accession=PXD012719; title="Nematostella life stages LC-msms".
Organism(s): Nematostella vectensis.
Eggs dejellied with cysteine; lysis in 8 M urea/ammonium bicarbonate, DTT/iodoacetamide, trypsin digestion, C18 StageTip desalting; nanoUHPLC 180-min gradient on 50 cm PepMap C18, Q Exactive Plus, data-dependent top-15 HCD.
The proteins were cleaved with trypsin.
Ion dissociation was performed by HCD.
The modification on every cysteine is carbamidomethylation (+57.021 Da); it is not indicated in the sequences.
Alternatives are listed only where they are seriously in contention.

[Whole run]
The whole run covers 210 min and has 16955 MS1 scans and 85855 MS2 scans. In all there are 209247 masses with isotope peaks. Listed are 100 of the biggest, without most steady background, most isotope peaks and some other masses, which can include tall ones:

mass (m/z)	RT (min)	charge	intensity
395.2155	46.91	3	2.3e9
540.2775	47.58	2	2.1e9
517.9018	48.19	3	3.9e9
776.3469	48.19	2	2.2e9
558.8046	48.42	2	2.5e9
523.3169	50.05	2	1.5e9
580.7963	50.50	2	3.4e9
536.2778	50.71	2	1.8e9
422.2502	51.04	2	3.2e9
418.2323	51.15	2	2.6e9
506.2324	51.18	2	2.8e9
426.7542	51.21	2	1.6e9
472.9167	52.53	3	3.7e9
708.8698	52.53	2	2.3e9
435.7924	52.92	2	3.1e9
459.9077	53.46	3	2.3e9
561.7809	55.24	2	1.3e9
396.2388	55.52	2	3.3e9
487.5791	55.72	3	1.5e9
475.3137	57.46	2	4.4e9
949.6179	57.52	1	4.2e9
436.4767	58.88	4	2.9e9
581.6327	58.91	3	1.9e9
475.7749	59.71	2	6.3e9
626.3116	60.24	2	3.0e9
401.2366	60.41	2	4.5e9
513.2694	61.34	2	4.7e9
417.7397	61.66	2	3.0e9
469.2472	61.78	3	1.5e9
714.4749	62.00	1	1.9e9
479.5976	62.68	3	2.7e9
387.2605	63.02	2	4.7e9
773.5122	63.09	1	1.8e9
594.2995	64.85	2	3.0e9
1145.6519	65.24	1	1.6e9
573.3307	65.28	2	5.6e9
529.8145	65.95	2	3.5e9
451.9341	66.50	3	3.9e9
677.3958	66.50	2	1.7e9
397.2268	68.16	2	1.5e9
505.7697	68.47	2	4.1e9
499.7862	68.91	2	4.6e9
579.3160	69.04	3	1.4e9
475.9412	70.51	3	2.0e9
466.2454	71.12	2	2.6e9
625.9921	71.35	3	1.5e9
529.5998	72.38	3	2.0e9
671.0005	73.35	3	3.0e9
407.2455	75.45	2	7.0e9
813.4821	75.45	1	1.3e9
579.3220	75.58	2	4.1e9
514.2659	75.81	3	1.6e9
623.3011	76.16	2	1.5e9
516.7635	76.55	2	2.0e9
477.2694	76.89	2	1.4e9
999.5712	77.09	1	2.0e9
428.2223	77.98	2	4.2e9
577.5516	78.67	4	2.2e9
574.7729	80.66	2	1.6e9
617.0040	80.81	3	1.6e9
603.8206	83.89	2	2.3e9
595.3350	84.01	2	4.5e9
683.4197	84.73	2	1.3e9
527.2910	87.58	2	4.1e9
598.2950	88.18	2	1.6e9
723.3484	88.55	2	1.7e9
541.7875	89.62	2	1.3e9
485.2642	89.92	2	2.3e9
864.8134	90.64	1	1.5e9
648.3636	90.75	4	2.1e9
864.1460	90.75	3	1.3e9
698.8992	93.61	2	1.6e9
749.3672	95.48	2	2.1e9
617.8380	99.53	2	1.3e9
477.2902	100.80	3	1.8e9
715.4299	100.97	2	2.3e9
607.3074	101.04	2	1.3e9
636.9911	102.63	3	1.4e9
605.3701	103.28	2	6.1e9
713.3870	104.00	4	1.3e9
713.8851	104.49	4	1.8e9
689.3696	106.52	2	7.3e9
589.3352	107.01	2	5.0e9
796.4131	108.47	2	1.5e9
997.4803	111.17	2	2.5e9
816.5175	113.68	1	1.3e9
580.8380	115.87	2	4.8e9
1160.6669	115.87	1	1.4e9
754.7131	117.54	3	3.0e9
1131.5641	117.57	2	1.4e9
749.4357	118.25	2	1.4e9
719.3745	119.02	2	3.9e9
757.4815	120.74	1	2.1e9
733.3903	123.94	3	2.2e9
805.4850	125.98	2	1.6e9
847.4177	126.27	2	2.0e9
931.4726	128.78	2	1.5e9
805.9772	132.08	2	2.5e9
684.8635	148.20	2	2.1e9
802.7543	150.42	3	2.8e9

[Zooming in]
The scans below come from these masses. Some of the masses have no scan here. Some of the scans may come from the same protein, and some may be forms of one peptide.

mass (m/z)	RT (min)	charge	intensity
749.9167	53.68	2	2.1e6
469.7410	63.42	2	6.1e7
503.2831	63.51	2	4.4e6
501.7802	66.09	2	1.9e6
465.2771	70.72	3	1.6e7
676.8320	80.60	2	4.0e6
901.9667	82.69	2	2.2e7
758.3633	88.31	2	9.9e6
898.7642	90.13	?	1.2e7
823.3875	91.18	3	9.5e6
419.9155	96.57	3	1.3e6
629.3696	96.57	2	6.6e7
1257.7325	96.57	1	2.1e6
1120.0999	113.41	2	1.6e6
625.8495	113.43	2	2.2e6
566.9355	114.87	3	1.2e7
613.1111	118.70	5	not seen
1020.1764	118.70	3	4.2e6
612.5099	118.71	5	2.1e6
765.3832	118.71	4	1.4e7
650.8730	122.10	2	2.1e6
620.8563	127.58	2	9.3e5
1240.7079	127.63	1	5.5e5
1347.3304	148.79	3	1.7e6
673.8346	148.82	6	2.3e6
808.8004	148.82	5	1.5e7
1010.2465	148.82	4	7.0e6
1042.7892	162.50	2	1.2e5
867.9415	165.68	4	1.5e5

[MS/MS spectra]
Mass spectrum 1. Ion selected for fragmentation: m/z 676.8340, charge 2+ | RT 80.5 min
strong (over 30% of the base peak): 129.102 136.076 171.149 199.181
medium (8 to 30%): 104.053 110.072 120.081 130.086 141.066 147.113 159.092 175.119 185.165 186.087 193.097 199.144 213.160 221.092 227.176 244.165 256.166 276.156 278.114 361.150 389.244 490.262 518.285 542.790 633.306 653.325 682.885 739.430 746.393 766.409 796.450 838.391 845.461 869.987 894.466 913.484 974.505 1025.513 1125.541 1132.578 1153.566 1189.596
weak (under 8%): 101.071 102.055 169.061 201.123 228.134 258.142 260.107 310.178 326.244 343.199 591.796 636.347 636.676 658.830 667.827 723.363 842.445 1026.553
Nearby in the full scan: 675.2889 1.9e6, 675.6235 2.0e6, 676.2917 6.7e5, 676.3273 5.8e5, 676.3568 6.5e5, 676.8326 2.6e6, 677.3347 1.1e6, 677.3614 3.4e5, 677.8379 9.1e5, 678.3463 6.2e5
Matched peaks: 102.06 imm E | 129.10 y1-H2O | 130.09 y1-NH3 | 136.08 imm Y | 147.11 y1 | 193.10 a2 | 221.09 b2 | 258.14 y2-H2O | 260.11 b3-H2O | 276.16 y2 | 278.11 b3 | 361.15 b4-H2O | 389.24 y3 | 518.29 y4 | 633.31 y5 | 667.83 parent-H2O 2+ | 746.39 y6 | 845.46 y7 | 974.51 y8 | 1132.58 y10 | 1189.60 y11
Call: YGGTEVIDEIEK
Reliability: confident

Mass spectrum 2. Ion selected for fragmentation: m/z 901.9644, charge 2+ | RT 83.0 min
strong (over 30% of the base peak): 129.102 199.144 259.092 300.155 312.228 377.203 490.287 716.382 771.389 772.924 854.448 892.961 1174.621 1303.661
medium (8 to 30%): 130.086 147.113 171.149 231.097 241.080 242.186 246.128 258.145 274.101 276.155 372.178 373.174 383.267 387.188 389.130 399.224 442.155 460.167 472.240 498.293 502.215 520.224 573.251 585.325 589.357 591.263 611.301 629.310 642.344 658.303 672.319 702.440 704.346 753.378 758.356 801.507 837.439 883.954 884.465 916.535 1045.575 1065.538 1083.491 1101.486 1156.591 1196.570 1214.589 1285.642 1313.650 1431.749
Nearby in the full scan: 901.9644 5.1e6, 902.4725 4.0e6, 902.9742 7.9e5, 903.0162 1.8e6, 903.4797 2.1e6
Matched peaks: -
Call: no reliable match

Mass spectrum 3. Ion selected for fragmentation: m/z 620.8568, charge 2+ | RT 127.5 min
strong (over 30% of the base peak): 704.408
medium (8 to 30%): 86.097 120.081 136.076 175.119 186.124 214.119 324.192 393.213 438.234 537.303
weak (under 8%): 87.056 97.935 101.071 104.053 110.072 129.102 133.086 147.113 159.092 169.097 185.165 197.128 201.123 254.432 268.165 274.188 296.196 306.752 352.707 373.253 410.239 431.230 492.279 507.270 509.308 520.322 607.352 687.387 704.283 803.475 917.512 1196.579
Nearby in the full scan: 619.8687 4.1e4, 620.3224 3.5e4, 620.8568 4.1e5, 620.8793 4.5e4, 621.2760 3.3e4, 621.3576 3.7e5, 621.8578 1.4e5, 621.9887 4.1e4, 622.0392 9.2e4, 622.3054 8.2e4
Matched peaks: 86.10 imm L/I | 87.06 imm N | 101.07 imm Q | 120.08 imm F | 175.12 y1 | 186.12 VN-CO internal | 197.13 a2 | 214.12 VN internal | 274.19 y2 | 296.20 a3 | 324.19 b3 | 352.71 y6 2+ | 373.25 y3 | 410.24 a4 | 431.23 VPSF internal | 438.23 b4 | 509.31 a5 | 520.32 y4 | 537.30 b5 | 607.35 y5 | 687.39 y6-NH3 | 704.41 y6 | 803.48 y7 | 917.51 y8
Call: (pyro)-QLVNVPSFVVR
Reliability: confident

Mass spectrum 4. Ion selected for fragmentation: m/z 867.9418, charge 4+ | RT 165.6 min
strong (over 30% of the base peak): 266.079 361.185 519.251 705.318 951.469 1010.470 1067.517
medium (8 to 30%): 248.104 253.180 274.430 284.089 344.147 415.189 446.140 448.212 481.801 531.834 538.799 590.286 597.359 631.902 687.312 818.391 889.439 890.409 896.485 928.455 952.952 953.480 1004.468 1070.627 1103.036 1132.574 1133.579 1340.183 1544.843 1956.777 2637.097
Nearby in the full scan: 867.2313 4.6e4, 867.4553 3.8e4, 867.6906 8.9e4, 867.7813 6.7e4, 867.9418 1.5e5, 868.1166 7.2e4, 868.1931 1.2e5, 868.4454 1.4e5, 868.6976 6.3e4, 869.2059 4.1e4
Matched peaks: 361.19 y3 | 448.21 y4 | 519.25 y5 | 590.29 y6 | 687.31 y7-H2O | 705.32 y7 | 818.39 y8 | 889.44 y9 | 952.95 y18 2+ | 1004.47 y10 | 1010.47 y19 2+
Call: NPPILLLDEATSALDTESEKVVQDALDAASEGR via the M+1 peak
Reliability: fairly confident

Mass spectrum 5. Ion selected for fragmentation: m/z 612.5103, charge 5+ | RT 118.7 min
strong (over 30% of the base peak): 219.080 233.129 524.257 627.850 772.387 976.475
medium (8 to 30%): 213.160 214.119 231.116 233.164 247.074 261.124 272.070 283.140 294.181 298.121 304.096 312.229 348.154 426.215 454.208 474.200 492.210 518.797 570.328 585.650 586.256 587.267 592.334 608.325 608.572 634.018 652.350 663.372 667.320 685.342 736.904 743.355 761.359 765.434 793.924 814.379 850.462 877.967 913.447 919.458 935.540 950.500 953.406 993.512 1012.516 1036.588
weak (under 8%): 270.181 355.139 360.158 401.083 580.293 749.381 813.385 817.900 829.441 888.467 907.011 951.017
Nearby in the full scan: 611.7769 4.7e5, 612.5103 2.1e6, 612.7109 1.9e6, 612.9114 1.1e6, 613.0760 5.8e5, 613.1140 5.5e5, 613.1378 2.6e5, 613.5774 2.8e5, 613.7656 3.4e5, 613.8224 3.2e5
Matched peaks: 283.14 PAN internal | 298.12 b2-H2O | 348.15 PYS internal | 355.14 b3-H2O | 454.21 b4-H2O | 492.21 PYSGS internal | 518.80 y9 2+ | 524.26 y4 | 585.65 y16 3+ | 586.26 b5 | 592.33 y10 2+ | 627.85 y11 2+ | 652.35 y5 | 663.37 y12 2+ | 667.32 b6-H2O | 736.90 y13 2+ | 749.38 y21 3+ | 765.43 y6 | 793.92 y14 2+ | 813.39 b7 | 829.44 y15 2+ | 877.97 y16 2+ | 935.54 y8 | 993.51 y19 2+ | 1036.59 y9
Call: EWGVNVQPYSGSPANFAAFTGLLKPHDR
Reliability: confident

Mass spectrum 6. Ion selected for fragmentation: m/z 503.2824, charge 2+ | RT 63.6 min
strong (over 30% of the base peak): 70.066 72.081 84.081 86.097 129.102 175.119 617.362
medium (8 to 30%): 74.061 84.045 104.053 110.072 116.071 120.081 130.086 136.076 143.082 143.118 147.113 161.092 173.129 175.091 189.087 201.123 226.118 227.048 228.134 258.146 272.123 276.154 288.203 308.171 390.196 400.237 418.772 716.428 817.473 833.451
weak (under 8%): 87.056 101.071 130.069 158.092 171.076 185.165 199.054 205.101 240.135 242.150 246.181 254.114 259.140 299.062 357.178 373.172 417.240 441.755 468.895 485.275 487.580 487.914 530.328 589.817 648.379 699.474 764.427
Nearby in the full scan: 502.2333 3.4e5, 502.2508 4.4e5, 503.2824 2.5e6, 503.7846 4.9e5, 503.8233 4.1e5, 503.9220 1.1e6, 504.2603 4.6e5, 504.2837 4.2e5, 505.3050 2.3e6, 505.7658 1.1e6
Matched peaks: 72.08 imm V | 74.06 imm T | 84.05 imm E-H2O | 86.10 imm L/I | 158.09 y1-NH3 | 161.09 a2 | 171.08 b2-H2O | 175.12 y1 | 189.09 b2 | 272.12 b3-H2O | 400.24 y7-H2O 2+ | 417.24 y3 | 530.33 y4 | 617.36 y5 | 716.43 y6 | 817.47 y7
Call: STTVSLLER
Reliability: confident

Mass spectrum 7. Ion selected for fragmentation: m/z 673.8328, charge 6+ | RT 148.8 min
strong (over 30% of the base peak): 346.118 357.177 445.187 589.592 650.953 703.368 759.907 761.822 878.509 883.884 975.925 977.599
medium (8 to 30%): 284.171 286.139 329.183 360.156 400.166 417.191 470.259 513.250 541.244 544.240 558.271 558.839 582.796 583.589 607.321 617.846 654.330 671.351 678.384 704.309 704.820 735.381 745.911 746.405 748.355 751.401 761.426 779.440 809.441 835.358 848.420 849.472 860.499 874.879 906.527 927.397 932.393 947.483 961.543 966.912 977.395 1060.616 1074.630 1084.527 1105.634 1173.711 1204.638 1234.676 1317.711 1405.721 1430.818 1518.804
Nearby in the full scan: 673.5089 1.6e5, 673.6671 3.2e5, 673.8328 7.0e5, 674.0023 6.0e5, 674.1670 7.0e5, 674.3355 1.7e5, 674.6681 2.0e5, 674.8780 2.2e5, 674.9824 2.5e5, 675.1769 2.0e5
Matched peaks: 284.17 y2 | 286.14 LGD internal | 346.12 b3 | 357.18 GDIA internal | 360.16 PFD internal | 417.19 a4 | 445.19 b4 | 541.24 b5-NH3 | 544.24 PSPFD internal | 558.27 b5 | 582.80 b11 2+ | 589.59 y14 3+ | 650.95 y16 3+ | 654.33 b6-NH3 | 671.35 b6 | 703.37 b14 2+ | 704.31 y11 2+ | 751.40 b15-NH3 2+ | 759.91 b15 2+ | 761.82 y12 2+ | 809.44 b16 2+ | 835.36 y13 2+ | 874.88 y14-H2O 2+ | 883.88 y14 2+ | 927.40 y15 2+ | 966.91 y16-H2O 2+ | 975.93 y16 2+ | 1084.53 y9 | 1405.72 b14 | 1518.80 b15
Call: CNAVLLGDIAHIAGLVAADVIPSPFDYCHVCTTTTHK via the M+1 peak
Reliability: fairly confident

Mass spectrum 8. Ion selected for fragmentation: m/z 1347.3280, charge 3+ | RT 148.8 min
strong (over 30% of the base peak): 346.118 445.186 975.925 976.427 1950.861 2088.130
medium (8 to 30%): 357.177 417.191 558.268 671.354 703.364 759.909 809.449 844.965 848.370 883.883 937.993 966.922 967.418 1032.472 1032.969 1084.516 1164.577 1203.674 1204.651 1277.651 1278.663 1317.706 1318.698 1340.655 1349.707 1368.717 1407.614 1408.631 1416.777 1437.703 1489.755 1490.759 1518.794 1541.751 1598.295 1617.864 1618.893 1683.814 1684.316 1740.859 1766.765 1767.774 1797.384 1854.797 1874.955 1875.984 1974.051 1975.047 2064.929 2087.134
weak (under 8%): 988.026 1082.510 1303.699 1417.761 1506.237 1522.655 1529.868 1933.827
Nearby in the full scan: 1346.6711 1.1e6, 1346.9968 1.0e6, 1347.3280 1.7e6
Matched peaks: 346.12 b3 | 357.18 GDIA internal | 417.19 a4 | 445.19 b4 | 558.27 b5 | 671.35 b6 | 703.36 b14 2+ | 759.91 b15 2+ | 809.45 b16 2+ | 844.97 b17 2+ | 883.88 y14 2+ | 937.99 b19 2+ | 966.92 y16-H2O 2+ | 967.42 y16-NH3 2+ | 975.93 y16 2+ | 976.43 y16 2+ isotope | 1032.47 y17 2+ | 1032.97 y17 2+ isotope | 1084.52 y9 | 1164.58 b11 | 1277.65 b12 | 1278.66 b12 isotope | 1340.66 parent-NH3 3+ | 1407.61 y11 | 1518.79 b15 | 1522.66 y12 | 1617.86 b16 | 1683.81 y31 2+ | 1684.32 y31 2+ isotope | 1766.77 y14 | 1767.77 y14 isotope | 1874.96 b19 | 1933.83 y16-NH3 | 1950.86 y16 | 1974.05 b20 | 1975.05 b20 isotope | 2087.13 b21 | 2088.13 b21 isotope
Call: CNAVLLGDIAHIAGLVAADVIPSPFDYCHVCTTTTHK via the M+3 peak
Reliability: fairly confident

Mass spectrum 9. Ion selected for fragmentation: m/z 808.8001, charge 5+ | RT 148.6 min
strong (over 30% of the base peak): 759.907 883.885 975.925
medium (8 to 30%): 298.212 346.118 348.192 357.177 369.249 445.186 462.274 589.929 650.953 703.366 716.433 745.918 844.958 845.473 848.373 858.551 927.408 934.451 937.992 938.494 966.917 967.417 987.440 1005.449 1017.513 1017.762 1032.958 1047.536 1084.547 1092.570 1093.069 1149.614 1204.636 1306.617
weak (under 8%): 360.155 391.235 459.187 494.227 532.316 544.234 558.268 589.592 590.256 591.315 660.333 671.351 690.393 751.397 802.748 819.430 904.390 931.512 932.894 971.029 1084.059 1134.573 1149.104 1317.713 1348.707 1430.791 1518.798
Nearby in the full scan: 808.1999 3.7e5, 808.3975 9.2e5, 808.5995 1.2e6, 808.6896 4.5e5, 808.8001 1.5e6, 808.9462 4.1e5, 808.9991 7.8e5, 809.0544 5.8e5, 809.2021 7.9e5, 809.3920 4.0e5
Matched peaks: 346.12 b3 | 357.18 GDIA internal | 360.16 PFD internal | 445.19 b4 | 558.27 b5 | 589.59 y14 3+ | 589.93 y14 3+ isotope | 650.95 y16 3+ | 671.35 b6 | 703.37 b14 2+ | 751.40 b15-NH3 2+ | 759.91 b15 2+ | 844.96 b17 2+ | 883.89 y14 2+ | 927.41 y15 2+ | 937.99 b19 2+ | 938.49 b19 2+ isotope | 966.92 y16-H2O 2+ | 967.42 y16-NH3 2+ | 975.93 y16 2+ | 1348.71 b13 | 1518.80 b15
Call: CNAVLLGDIAHIAGLVAADVIPSPFDYCHVCTTTTHK via the M+3 peak
Reliability: fairly confident

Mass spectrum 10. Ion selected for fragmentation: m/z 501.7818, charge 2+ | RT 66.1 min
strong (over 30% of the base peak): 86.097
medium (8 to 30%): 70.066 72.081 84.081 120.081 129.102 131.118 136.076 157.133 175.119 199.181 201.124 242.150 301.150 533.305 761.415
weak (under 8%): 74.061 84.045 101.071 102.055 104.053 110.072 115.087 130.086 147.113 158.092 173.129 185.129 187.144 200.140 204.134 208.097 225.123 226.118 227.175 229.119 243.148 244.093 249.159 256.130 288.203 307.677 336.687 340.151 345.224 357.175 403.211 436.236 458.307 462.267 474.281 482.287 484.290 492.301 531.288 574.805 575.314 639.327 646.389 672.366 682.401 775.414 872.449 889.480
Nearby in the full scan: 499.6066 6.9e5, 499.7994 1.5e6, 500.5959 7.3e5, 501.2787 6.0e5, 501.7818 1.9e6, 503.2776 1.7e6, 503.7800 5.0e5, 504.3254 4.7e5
Matched peaks: 84.05 imm Q-NH3 | 86.10 imm L/I | 101.07 imm Q | 158.09 y1-NH3 | 175.12 y1 | 225.12 b2-NH3 | 242.15 b2 | 340.15 b3-NH3 | 357.18 b3 | 436.24 y8-H2O 2+ | 462.27 y4 | 533.31 y5 | 646.39 y6 | 761.42 y7 | 872.45 y8-NH3 | 889.48 y8
Call: LQDLASLSR
Reliability: confident

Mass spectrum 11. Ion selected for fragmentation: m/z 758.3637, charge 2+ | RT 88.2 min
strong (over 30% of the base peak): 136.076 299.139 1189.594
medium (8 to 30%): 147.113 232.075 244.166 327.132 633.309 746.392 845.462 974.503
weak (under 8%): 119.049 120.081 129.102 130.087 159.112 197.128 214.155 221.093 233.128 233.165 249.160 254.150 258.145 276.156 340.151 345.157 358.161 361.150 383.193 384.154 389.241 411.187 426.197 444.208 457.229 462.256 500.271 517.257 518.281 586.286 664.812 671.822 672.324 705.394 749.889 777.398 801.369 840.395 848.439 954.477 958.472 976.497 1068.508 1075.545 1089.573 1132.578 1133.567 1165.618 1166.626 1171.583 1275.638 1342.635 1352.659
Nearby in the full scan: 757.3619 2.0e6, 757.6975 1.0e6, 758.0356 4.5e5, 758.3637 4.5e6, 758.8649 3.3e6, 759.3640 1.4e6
Against scan 1, this peptide measures about 163.06 Da heavier. The peaks in common include scan 1's y3, y4, y5, y6, y7, y8, y10 and y11. Moved by the same mass: scan 1's b2 to 384.15 (b3 here).
Matched peaks: 129.10 y1-H2O | 130.09 y1-NH3 | 136.08 imm Y | 147.11 y1 | 221.09 YG internal | 258.15 y2-H2O | 276.16 y2 | 299.14 a2 | 327.13 b2 | 340.15 IDE-H2O internal | 358.16 IDE internal | 384.15 b3 | 389.24 y3 | 457.23 EVID internal | 500.27 y4-H2O | 518.28 y4 | 633.31 y5 | 746.39 y6 | 845.46 y7 | 974.50 y8 | 1075.55 y9 | 1132.58 y10 | 1171.58 y11-H2O | 1189.59 y11 | 1352.66 y12
Call: YYGGTEVIDEIEK
Reliability: confident

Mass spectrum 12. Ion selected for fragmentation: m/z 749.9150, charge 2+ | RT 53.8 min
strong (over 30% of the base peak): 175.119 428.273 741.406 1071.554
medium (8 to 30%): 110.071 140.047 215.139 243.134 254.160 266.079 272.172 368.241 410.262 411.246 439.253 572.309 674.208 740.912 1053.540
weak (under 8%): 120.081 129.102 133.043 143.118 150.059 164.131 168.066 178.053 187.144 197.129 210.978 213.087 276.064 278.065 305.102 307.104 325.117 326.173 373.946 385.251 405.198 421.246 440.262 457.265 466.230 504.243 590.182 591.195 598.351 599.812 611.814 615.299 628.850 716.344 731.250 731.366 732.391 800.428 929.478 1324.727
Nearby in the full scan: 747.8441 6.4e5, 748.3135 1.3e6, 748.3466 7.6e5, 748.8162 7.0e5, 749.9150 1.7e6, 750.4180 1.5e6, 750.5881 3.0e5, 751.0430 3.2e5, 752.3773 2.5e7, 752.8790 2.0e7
Matched peaks: 175.12 y1 | 213.09 DP internal | 215.14 a2 | 243.13 b2 | 254.16 PR internal | 410.26 y3-H2O | 411.25 y3-NH3 | 428.27 y3 | 439.25 b4-H2O | 457.27 b4 | 572.31 y9 2+ | 628.85 y10 2+ | 740.91 parent-H2O 2+ | 741.41 parent-NH3 2+ | 929.48 y7 | 1053.54 b9-H2O | 1071.55 b9
Call: ELLTLEEKDPRR
Reliability: confident

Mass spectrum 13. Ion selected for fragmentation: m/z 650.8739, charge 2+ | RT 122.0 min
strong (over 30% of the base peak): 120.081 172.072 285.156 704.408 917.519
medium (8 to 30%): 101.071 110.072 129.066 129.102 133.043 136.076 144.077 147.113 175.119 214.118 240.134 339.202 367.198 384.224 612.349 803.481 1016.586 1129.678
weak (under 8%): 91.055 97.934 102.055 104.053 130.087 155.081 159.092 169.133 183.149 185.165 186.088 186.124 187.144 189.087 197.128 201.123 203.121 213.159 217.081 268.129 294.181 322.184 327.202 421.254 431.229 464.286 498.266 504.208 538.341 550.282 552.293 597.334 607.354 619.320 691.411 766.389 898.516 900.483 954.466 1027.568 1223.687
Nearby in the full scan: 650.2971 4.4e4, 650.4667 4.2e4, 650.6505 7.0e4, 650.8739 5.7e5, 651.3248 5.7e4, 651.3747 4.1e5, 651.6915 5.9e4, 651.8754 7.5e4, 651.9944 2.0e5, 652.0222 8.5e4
Against scan 3, the neutral mass is about 60.03 Da heavier. The peaks in common include scan 3's y1, y5, y6, y7 and y8. Moved by the same mass: scan 3's b3 to 384.22, b4 to 498.27, b5 to 597.33.
Matched peaks: 101.07 imm Q | 120.08 imm F | 144.08 a1 | 169.13 VP-CO internal | 172.07 b1 | 175.12 y1 | 185.17 LV-CO internal | 186.12 VN-CO internal | 197.13 VP internal | 213.16 LV internal | 214.12 VN internal | 268.13 b2-NH3 | 285.16 b2 | 327.20 LVN internal | 367.20 b3-NH3 | 384.22 b3 | 431.23 VPSF internal | 498.27 b4 | 597.33 b5 | 607.35 y5 | 704.41 y6 | 803.48 y7 | 900.48 y8-NH3 | 917.52 y8 | 1016.59 y9 | 1129.68 y10
Call: (carb)-QLVNVPSFVVR
Reliability: fairly confident

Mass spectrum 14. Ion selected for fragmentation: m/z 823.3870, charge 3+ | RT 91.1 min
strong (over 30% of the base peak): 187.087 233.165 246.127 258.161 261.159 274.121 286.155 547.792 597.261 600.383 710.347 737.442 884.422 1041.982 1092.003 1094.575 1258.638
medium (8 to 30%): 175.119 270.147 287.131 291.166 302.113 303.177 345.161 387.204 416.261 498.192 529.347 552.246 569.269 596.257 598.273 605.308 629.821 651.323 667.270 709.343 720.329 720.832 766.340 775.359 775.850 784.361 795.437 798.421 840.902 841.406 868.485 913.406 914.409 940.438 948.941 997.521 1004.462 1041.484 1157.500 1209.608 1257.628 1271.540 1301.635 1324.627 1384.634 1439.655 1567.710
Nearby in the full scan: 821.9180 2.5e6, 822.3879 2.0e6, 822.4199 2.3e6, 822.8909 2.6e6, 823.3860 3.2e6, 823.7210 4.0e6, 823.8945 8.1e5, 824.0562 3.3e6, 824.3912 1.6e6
Matched peaks: 175.12 y1 | 258.16 a2 | 286.16 b2 | 303.18 y2 | 387.20 b3 | 416.26 y3 | 529.35 y4 | 547.79 y9 2+ | 600.38 y5 | 605.31 y10 2+ | 720.33 y12 2+ | 720.83 y12 2+ isotope | 737.44 y6 | 775.36 y13-H2O 2+ | 775.85 y13-NH3 2+ | 784.36 y13 2+ | 840.90 y14 2+ | 841.41 y14 2+ isotope | 868.49 y7 | 884.42 y15 2+ | 948.94 y16 2+ | 997.52 y8 | 1004.46 y17-NH3 2+ | 1041.48 y18 2+ | 1041.98 y18 2+ isotope | 1092.00 y19 2+ | 1094.58 y9 | 1209.61 y10 | 1324.63 y11 | 1439.66 y12 | 1567.71 y13
Call: VWTGQESLQDDDPEMHALIQR
Reliability: confident

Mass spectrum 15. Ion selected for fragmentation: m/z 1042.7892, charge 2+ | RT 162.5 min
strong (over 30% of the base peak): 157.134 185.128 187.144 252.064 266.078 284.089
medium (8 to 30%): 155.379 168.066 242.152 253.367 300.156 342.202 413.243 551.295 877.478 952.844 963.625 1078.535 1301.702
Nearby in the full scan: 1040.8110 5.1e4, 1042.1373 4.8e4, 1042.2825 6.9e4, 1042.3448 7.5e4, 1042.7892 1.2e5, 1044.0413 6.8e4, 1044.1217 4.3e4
Matched peaks: -
Call: not identified

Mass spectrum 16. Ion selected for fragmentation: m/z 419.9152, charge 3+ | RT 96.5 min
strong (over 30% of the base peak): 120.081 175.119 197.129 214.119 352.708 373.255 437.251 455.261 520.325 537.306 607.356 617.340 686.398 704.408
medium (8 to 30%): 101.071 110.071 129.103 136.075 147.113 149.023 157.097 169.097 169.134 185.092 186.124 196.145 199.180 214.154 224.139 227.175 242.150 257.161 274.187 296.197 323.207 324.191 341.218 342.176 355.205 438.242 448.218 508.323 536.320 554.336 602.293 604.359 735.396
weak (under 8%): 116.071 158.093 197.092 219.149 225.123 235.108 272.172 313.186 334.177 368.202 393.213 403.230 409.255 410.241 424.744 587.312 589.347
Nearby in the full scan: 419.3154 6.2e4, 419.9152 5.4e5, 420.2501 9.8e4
Compared with scan 3, the neutral mass is about 17.02 Da heavier. Recurring here: that scan's y1, y2, y3, y4, y5, y6 and y6 2+. Moved by the same mass: that scan's b3 to 341.22, b4 to 455.26.
Matched peaks: 101.07 a1 | 120.08 imm F | 157.10 PS-CO internal | 158.09 y1-NH3 | 169.13 VP-CO internal | 175.12 y1 | 185.09 PS internal | 186.12 VN-CO internal | 197.13 VP internal | 214.12 VN internal | 214.15 a2 | 224.14 b2-H2O | 225.12 b2-NH3 | 235.11 SF internal | 242.15 b2 | 257.16 y2-NH3 | 274.19 y2 | 313.19 VNV internal | 323.21 b3-H2O | 324.19 b3-NH3 | 334.18 SFV internal | 341.22 b3 | 352.71 y6 2+ | 373.26 y3 | 410.24 VNVP internal | 437.25 b4-H2O | 455.26 b4 | 520.33 y4 | 536.32 b5-H2O | 537.31 b5-NH3 | 589.35 y5-H2O | 607.36 y5 | 686.40 y6-H2O | 704.41 y6
Call: QLVNVPSFVVR
Reliability: confident

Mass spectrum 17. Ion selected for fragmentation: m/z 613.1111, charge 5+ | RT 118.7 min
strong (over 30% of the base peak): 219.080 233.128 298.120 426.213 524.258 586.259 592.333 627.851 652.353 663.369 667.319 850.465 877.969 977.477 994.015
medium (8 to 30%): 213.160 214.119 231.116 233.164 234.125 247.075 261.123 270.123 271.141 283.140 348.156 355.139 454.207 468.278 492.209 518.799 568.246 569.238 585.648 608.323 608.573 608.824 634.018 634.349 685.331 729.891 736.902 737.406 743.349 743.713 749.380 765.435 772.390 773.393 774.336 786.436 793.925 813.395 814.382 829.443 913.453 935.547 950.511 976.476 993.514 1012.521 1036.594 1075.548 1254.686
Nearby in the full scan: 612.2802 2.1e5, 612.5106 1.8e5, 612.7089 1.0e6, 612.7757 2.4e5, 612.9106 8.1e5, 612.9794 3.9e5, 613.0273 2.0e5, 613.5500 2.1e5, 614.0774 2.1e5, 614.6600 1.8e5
Matched peaks: 214.12 VN internal | 233.13 PY-CO internal | 261.12 PY internal | 271.14 GVN internal | 283.14 PAN internal | 298.12 b2-H2O | 348.16 PYS internal | 355.14 b3-H2O | 454.21 b4-H2O | 468.28 y8 2+ | 492.21 PYSGS internal | 518.80 y9 2+ | 524.26 y4 | 568.25 b5-H2O | 569.24 b5-NH3 | 585.65 y16 3+ | 586.26 b5 | 592.33 y10 2+ | 627.85 y11 2+ | 652.35 y5 | 663.37 y12 2+ | 667.32 b6-H2O | 685.33 b6 | 736.90 y13 2+ | 737.41 y13 2+ isotope | 749.38 y21 3+ | 765.44 y6 | 793.93 y14 2+ | 813.40 b7 | 829.44 y15 2+ | 877.97 y16 2+ | 935.55 y8 | 993.51 y19 2+ | 994.02 y19 2+ isotope | 1036.59 y9 | 1254.69 y11
Call: EWGVNVQPYSGSPANFAAFTGLLKPHDR via the M+3 peak
Reliability: confident

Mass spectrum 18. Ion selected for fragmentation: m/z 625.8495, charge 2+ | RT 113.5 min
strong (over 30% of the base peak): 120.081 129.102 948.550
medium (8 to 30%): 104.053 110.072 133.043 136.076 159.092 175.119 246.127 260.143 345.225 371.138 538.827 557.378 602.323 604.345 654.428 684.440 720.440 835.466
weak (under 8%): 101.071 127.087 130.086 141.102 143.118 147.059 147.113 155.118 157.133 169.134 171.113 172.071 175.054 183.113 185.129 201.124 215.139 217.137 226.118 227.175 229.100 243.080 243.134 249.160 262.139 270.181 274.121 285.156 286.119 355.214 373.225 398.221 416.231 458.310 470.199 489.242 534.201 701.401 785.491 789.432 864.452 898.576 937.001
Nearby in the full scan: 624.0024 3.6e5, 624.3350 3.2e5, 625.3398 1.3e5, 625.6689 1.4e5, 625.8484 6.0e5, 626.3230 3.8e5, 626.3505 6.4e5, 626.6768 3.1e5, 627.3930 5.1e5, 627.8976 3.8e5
Matched peaks: 104.05 imm M | 136.08 imm Y | 147.06 a1 | 175.05 b1 | 175.12 y1 | 270.18 VLG internal | 286.12 b2-NH3 | 345.23 y3 | 398.22 b3-H2O | 416.23 b3 | 458.31 y4 | 538.83 y9 2+ | 557.38 y5 | 720.44 y6 | 835.47 y7 | 948.55 y8
Call: (carb)-MKLDYVLGLR
Reliability: fairly confident

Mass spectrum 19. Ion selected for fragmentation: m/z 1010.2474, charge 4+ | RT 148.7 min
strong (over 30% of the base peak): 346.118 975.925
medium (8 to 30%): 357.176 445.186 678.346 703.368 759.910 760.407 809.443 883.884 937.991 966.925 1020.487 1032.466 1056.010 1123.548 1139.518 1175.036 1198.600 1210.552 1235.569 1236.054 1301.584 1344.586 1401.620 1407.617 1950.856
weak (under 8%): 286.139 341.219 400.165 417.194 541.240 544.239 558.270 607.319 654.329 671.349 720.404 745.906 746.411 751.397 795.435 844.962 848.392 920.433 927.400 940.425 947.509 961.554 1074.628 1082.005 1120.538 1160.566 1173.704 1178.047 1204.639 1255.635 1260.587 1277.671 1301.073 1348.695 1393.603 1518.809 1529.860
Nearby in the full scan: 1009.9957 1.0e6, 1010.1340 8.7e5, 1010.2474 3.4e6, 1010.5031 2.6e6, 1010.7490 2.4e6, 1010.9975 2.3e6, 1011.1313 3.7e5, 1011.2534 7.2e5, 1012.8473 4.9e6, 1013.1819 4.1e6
Matched peaks: 286.14 LGD internal | 341.22 AGLV internal | 346.12 b3 | 357.18 GDIA internal | 417.19 a4 | 445.19 b4 | 541.24 b5-NH3 | 544.24 PSPFD internal | 558.27 b5 | 654.33 b6-NH3 | 671.35 b6 | 703.37 b14 2+ | 751.40 b15-NH3 2+ | 759.91 b15 2+ | 760.41 b15 2+ isotope | 809.44 b16 2+ | 844.96 b17 2+ | 848.39 y7 | 883.88 y14 2+ | 927.40 y15 2+ | 937.99 b19 2+ | 966.93 y16-H2O 2+ | 975.93 y16 2+ | 1032.47 y17 2+ | 1082.01 y18 2+ | 1139.52 y19 2+ | 1160.57 y32 3+ | 1175.04 y20 2+ | 1210.55 y21 2+ | 1277.67 b12 | 1348.70 b13 | 1407.62 y11 | 1518.81 b15 | 1950.86 y16
Call: CNAVLLGDIAHIAGLVAADVIPSPFDYCHVCTTTTHK via the M+1 peak
Reliability: confident

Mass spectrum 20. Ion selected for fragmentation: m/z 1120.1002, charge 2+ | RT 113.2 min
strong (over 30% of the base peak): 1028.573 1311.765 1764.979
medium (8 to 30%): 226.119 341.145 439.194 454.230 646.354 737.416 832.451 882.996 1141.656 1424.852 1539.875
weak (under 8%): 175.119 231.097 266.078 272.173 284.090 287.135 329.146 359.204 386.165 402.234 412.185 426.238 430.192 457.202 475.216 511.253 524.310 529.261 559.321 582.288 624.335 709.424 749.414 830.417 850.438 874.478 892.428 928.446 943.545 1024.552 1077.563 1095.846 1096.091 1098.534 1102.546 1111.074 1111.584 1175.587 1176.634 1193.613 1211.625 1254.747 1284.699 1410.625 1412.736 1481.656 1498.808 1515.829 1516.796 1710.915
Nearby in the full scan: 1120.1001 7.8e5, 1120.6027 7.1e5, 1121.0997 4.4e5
Matched peaks: 231.10 b2 | 412.19 b4-H2O | 430.19 b4 | 511.25 b5-H2O | 524.31 y4 | 529.26 b5 | 582.29 b6-H2O | 1024.55 y8 | 1102.55 b10 | 1111.07 parent-H2O 2+ | 1111.58 parent-NH3 2+ | 1284.70 y10 | 1412.74 y11 | 1710.92 y14
Call: TEAQVANLQFLHTYVTYLK
Reliability: fairly confident

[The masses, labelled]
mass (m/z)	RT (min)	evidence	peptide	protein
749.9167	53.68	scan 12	ELLTLEEKDPRR	Small ribosomal subunit protein uS4 (A7SS49)
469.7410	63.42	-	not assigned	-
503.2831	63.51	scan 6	STTVSLLER	ABC-type xenobiotic transporter (A7RFK3)
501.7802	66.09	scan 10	LQDLASLSR	Signal recognition particle subunit SRP68 (A7SU98)
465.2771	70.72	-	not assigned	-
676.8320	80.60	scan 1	YGGTEVIDEIEK	glycine hydroxymethyltransferase (A7S060)
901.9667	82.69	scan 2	not assigned	-
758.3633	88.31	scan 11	YYGGTEVIDEIEK	glycine hydroxymethyltransferase (A7S060)
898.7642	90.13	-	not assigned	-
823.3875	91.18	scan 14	VWTGQESLQDDDPEMHALIQR	glycine hydroxymethyltransferase (A7S060)
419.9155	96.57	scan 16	QLVNVPSFVVR	Small ribosomal subunit protein uS4 (A7SS49)
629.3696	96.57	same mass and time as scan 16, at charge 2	QLVNVPSFVVR	Small ribosomal subunit protein uS4 (A7SS49)
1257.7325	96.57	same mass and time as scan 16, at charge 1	QLVNVPSFVVR	Small ribosomal subunit protein uS4 (A7SS49)
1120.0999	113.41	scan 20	TEAQVANLQFLHTYVTYLK	Signal recognition particle subunit SRP68 (A7SU98)
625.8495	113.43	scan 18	(carb)-MKLDYVLGLR	Small ribosomal subunit protein uS4 (A7SS49)
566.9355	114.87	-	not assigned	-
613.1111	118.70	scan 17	EWGVNVQPYSGSPANFAAFTGLLKPHDR via the M+3 peak	glycine hydroxymethyltransferase (A7S060)
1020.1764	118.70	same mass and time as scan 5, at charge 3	EWGVNVQPYSGSPANFAAFTGLLKPHDR	glycine hydroxymethyltransferase (A7S060)
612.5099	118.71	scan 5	EWGVNVQPYSGSPANFAAFTGLLKPHDR	glycine hydroxymethyltransferase (A7S060)
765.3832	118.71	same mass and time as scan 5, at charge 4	EWGVNVQPYSGSPANFAAFTGLLKPHDR	glycine hydroxymethyltransferase (A7S060)
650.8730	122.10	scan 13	(carb)-QLVNVPSFVVR	Small ribosomal subunit protein uS4 (A7SS49)
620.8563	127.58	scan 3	(pyro)-QLVNVPSFVVR	Small ribosomal subunit protein uS4 (A7SS49)
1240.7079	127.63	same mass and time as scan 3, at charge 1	(pyro)-QLVNVPSFVVR	Small ribosomal subunit protein uS4 (A7SS49)
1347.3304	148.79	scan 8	CNAVLLGDIAHIAGLVAADVIPSPFDYCHVCTTTTHK via the M+3 peak	glycine hydroxymethyltransferase (A7S060)
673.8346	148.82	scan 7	CNAVLLGDIAHIAGLVAADVIPSPFDYCHVCTTTTHK via the M+1 peak	glycine hydroxymethyltransferase (A7S060)
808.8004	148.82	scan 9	CNAVLLGDIAHIAGLVAADVIPSPFDYCHVCTTTTHK via the M+3 peak	glycine hydroxymethyltransferase (A7S060)
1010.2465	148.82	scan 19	CNAVLLGDIAHIAGLVAADVIPSPFDYCHVCTTTTHK via the M+1 peak	glycine hydroxymethyltransferase (A7S060)
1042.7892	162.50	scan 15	not assigned	-
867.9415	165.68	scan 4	NPPILLLDEATSALDTESEKVVQDALDAASEGR via the M+1 peak	ABC-type xenobiotic transporter (A7RFK3)

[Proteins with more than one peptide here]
- Scans 1, 5, 7, 8, 9, 11, 14, 17 and 19: 5 peptides of glycine hydroxymethyltransferase (NEMVEDRAFT_v1g184037, A7S060). These scans cover residues 32-52, 95-107, 123-150 and 234-270 of its 417 residues.
- Scans 3, 12, 13, 16 and 18: 3 peptides of Small ribosomal subunit protein uS4 (NEMVEDRAFT_v1g237468, A7SS49). These scans cover residues 56-67, 89-98 and 137-147 of its 190 residues.
- Scans 4 and 6: 2 peptides of ABC-type xenobiotic transporter (NEMVEDRAFT_v1g237874, A7RFK3). These scans cover residues 914-922 and 1030-1062 of its 1118 residues.
- Scans 10 and 20: 2 peptides of Signal recognition particle subunit SRP68 (NEMVEDRAFT_v1g131967, A7SU98). These scans cover residues 311-329 and 462-470 of its 575 residues.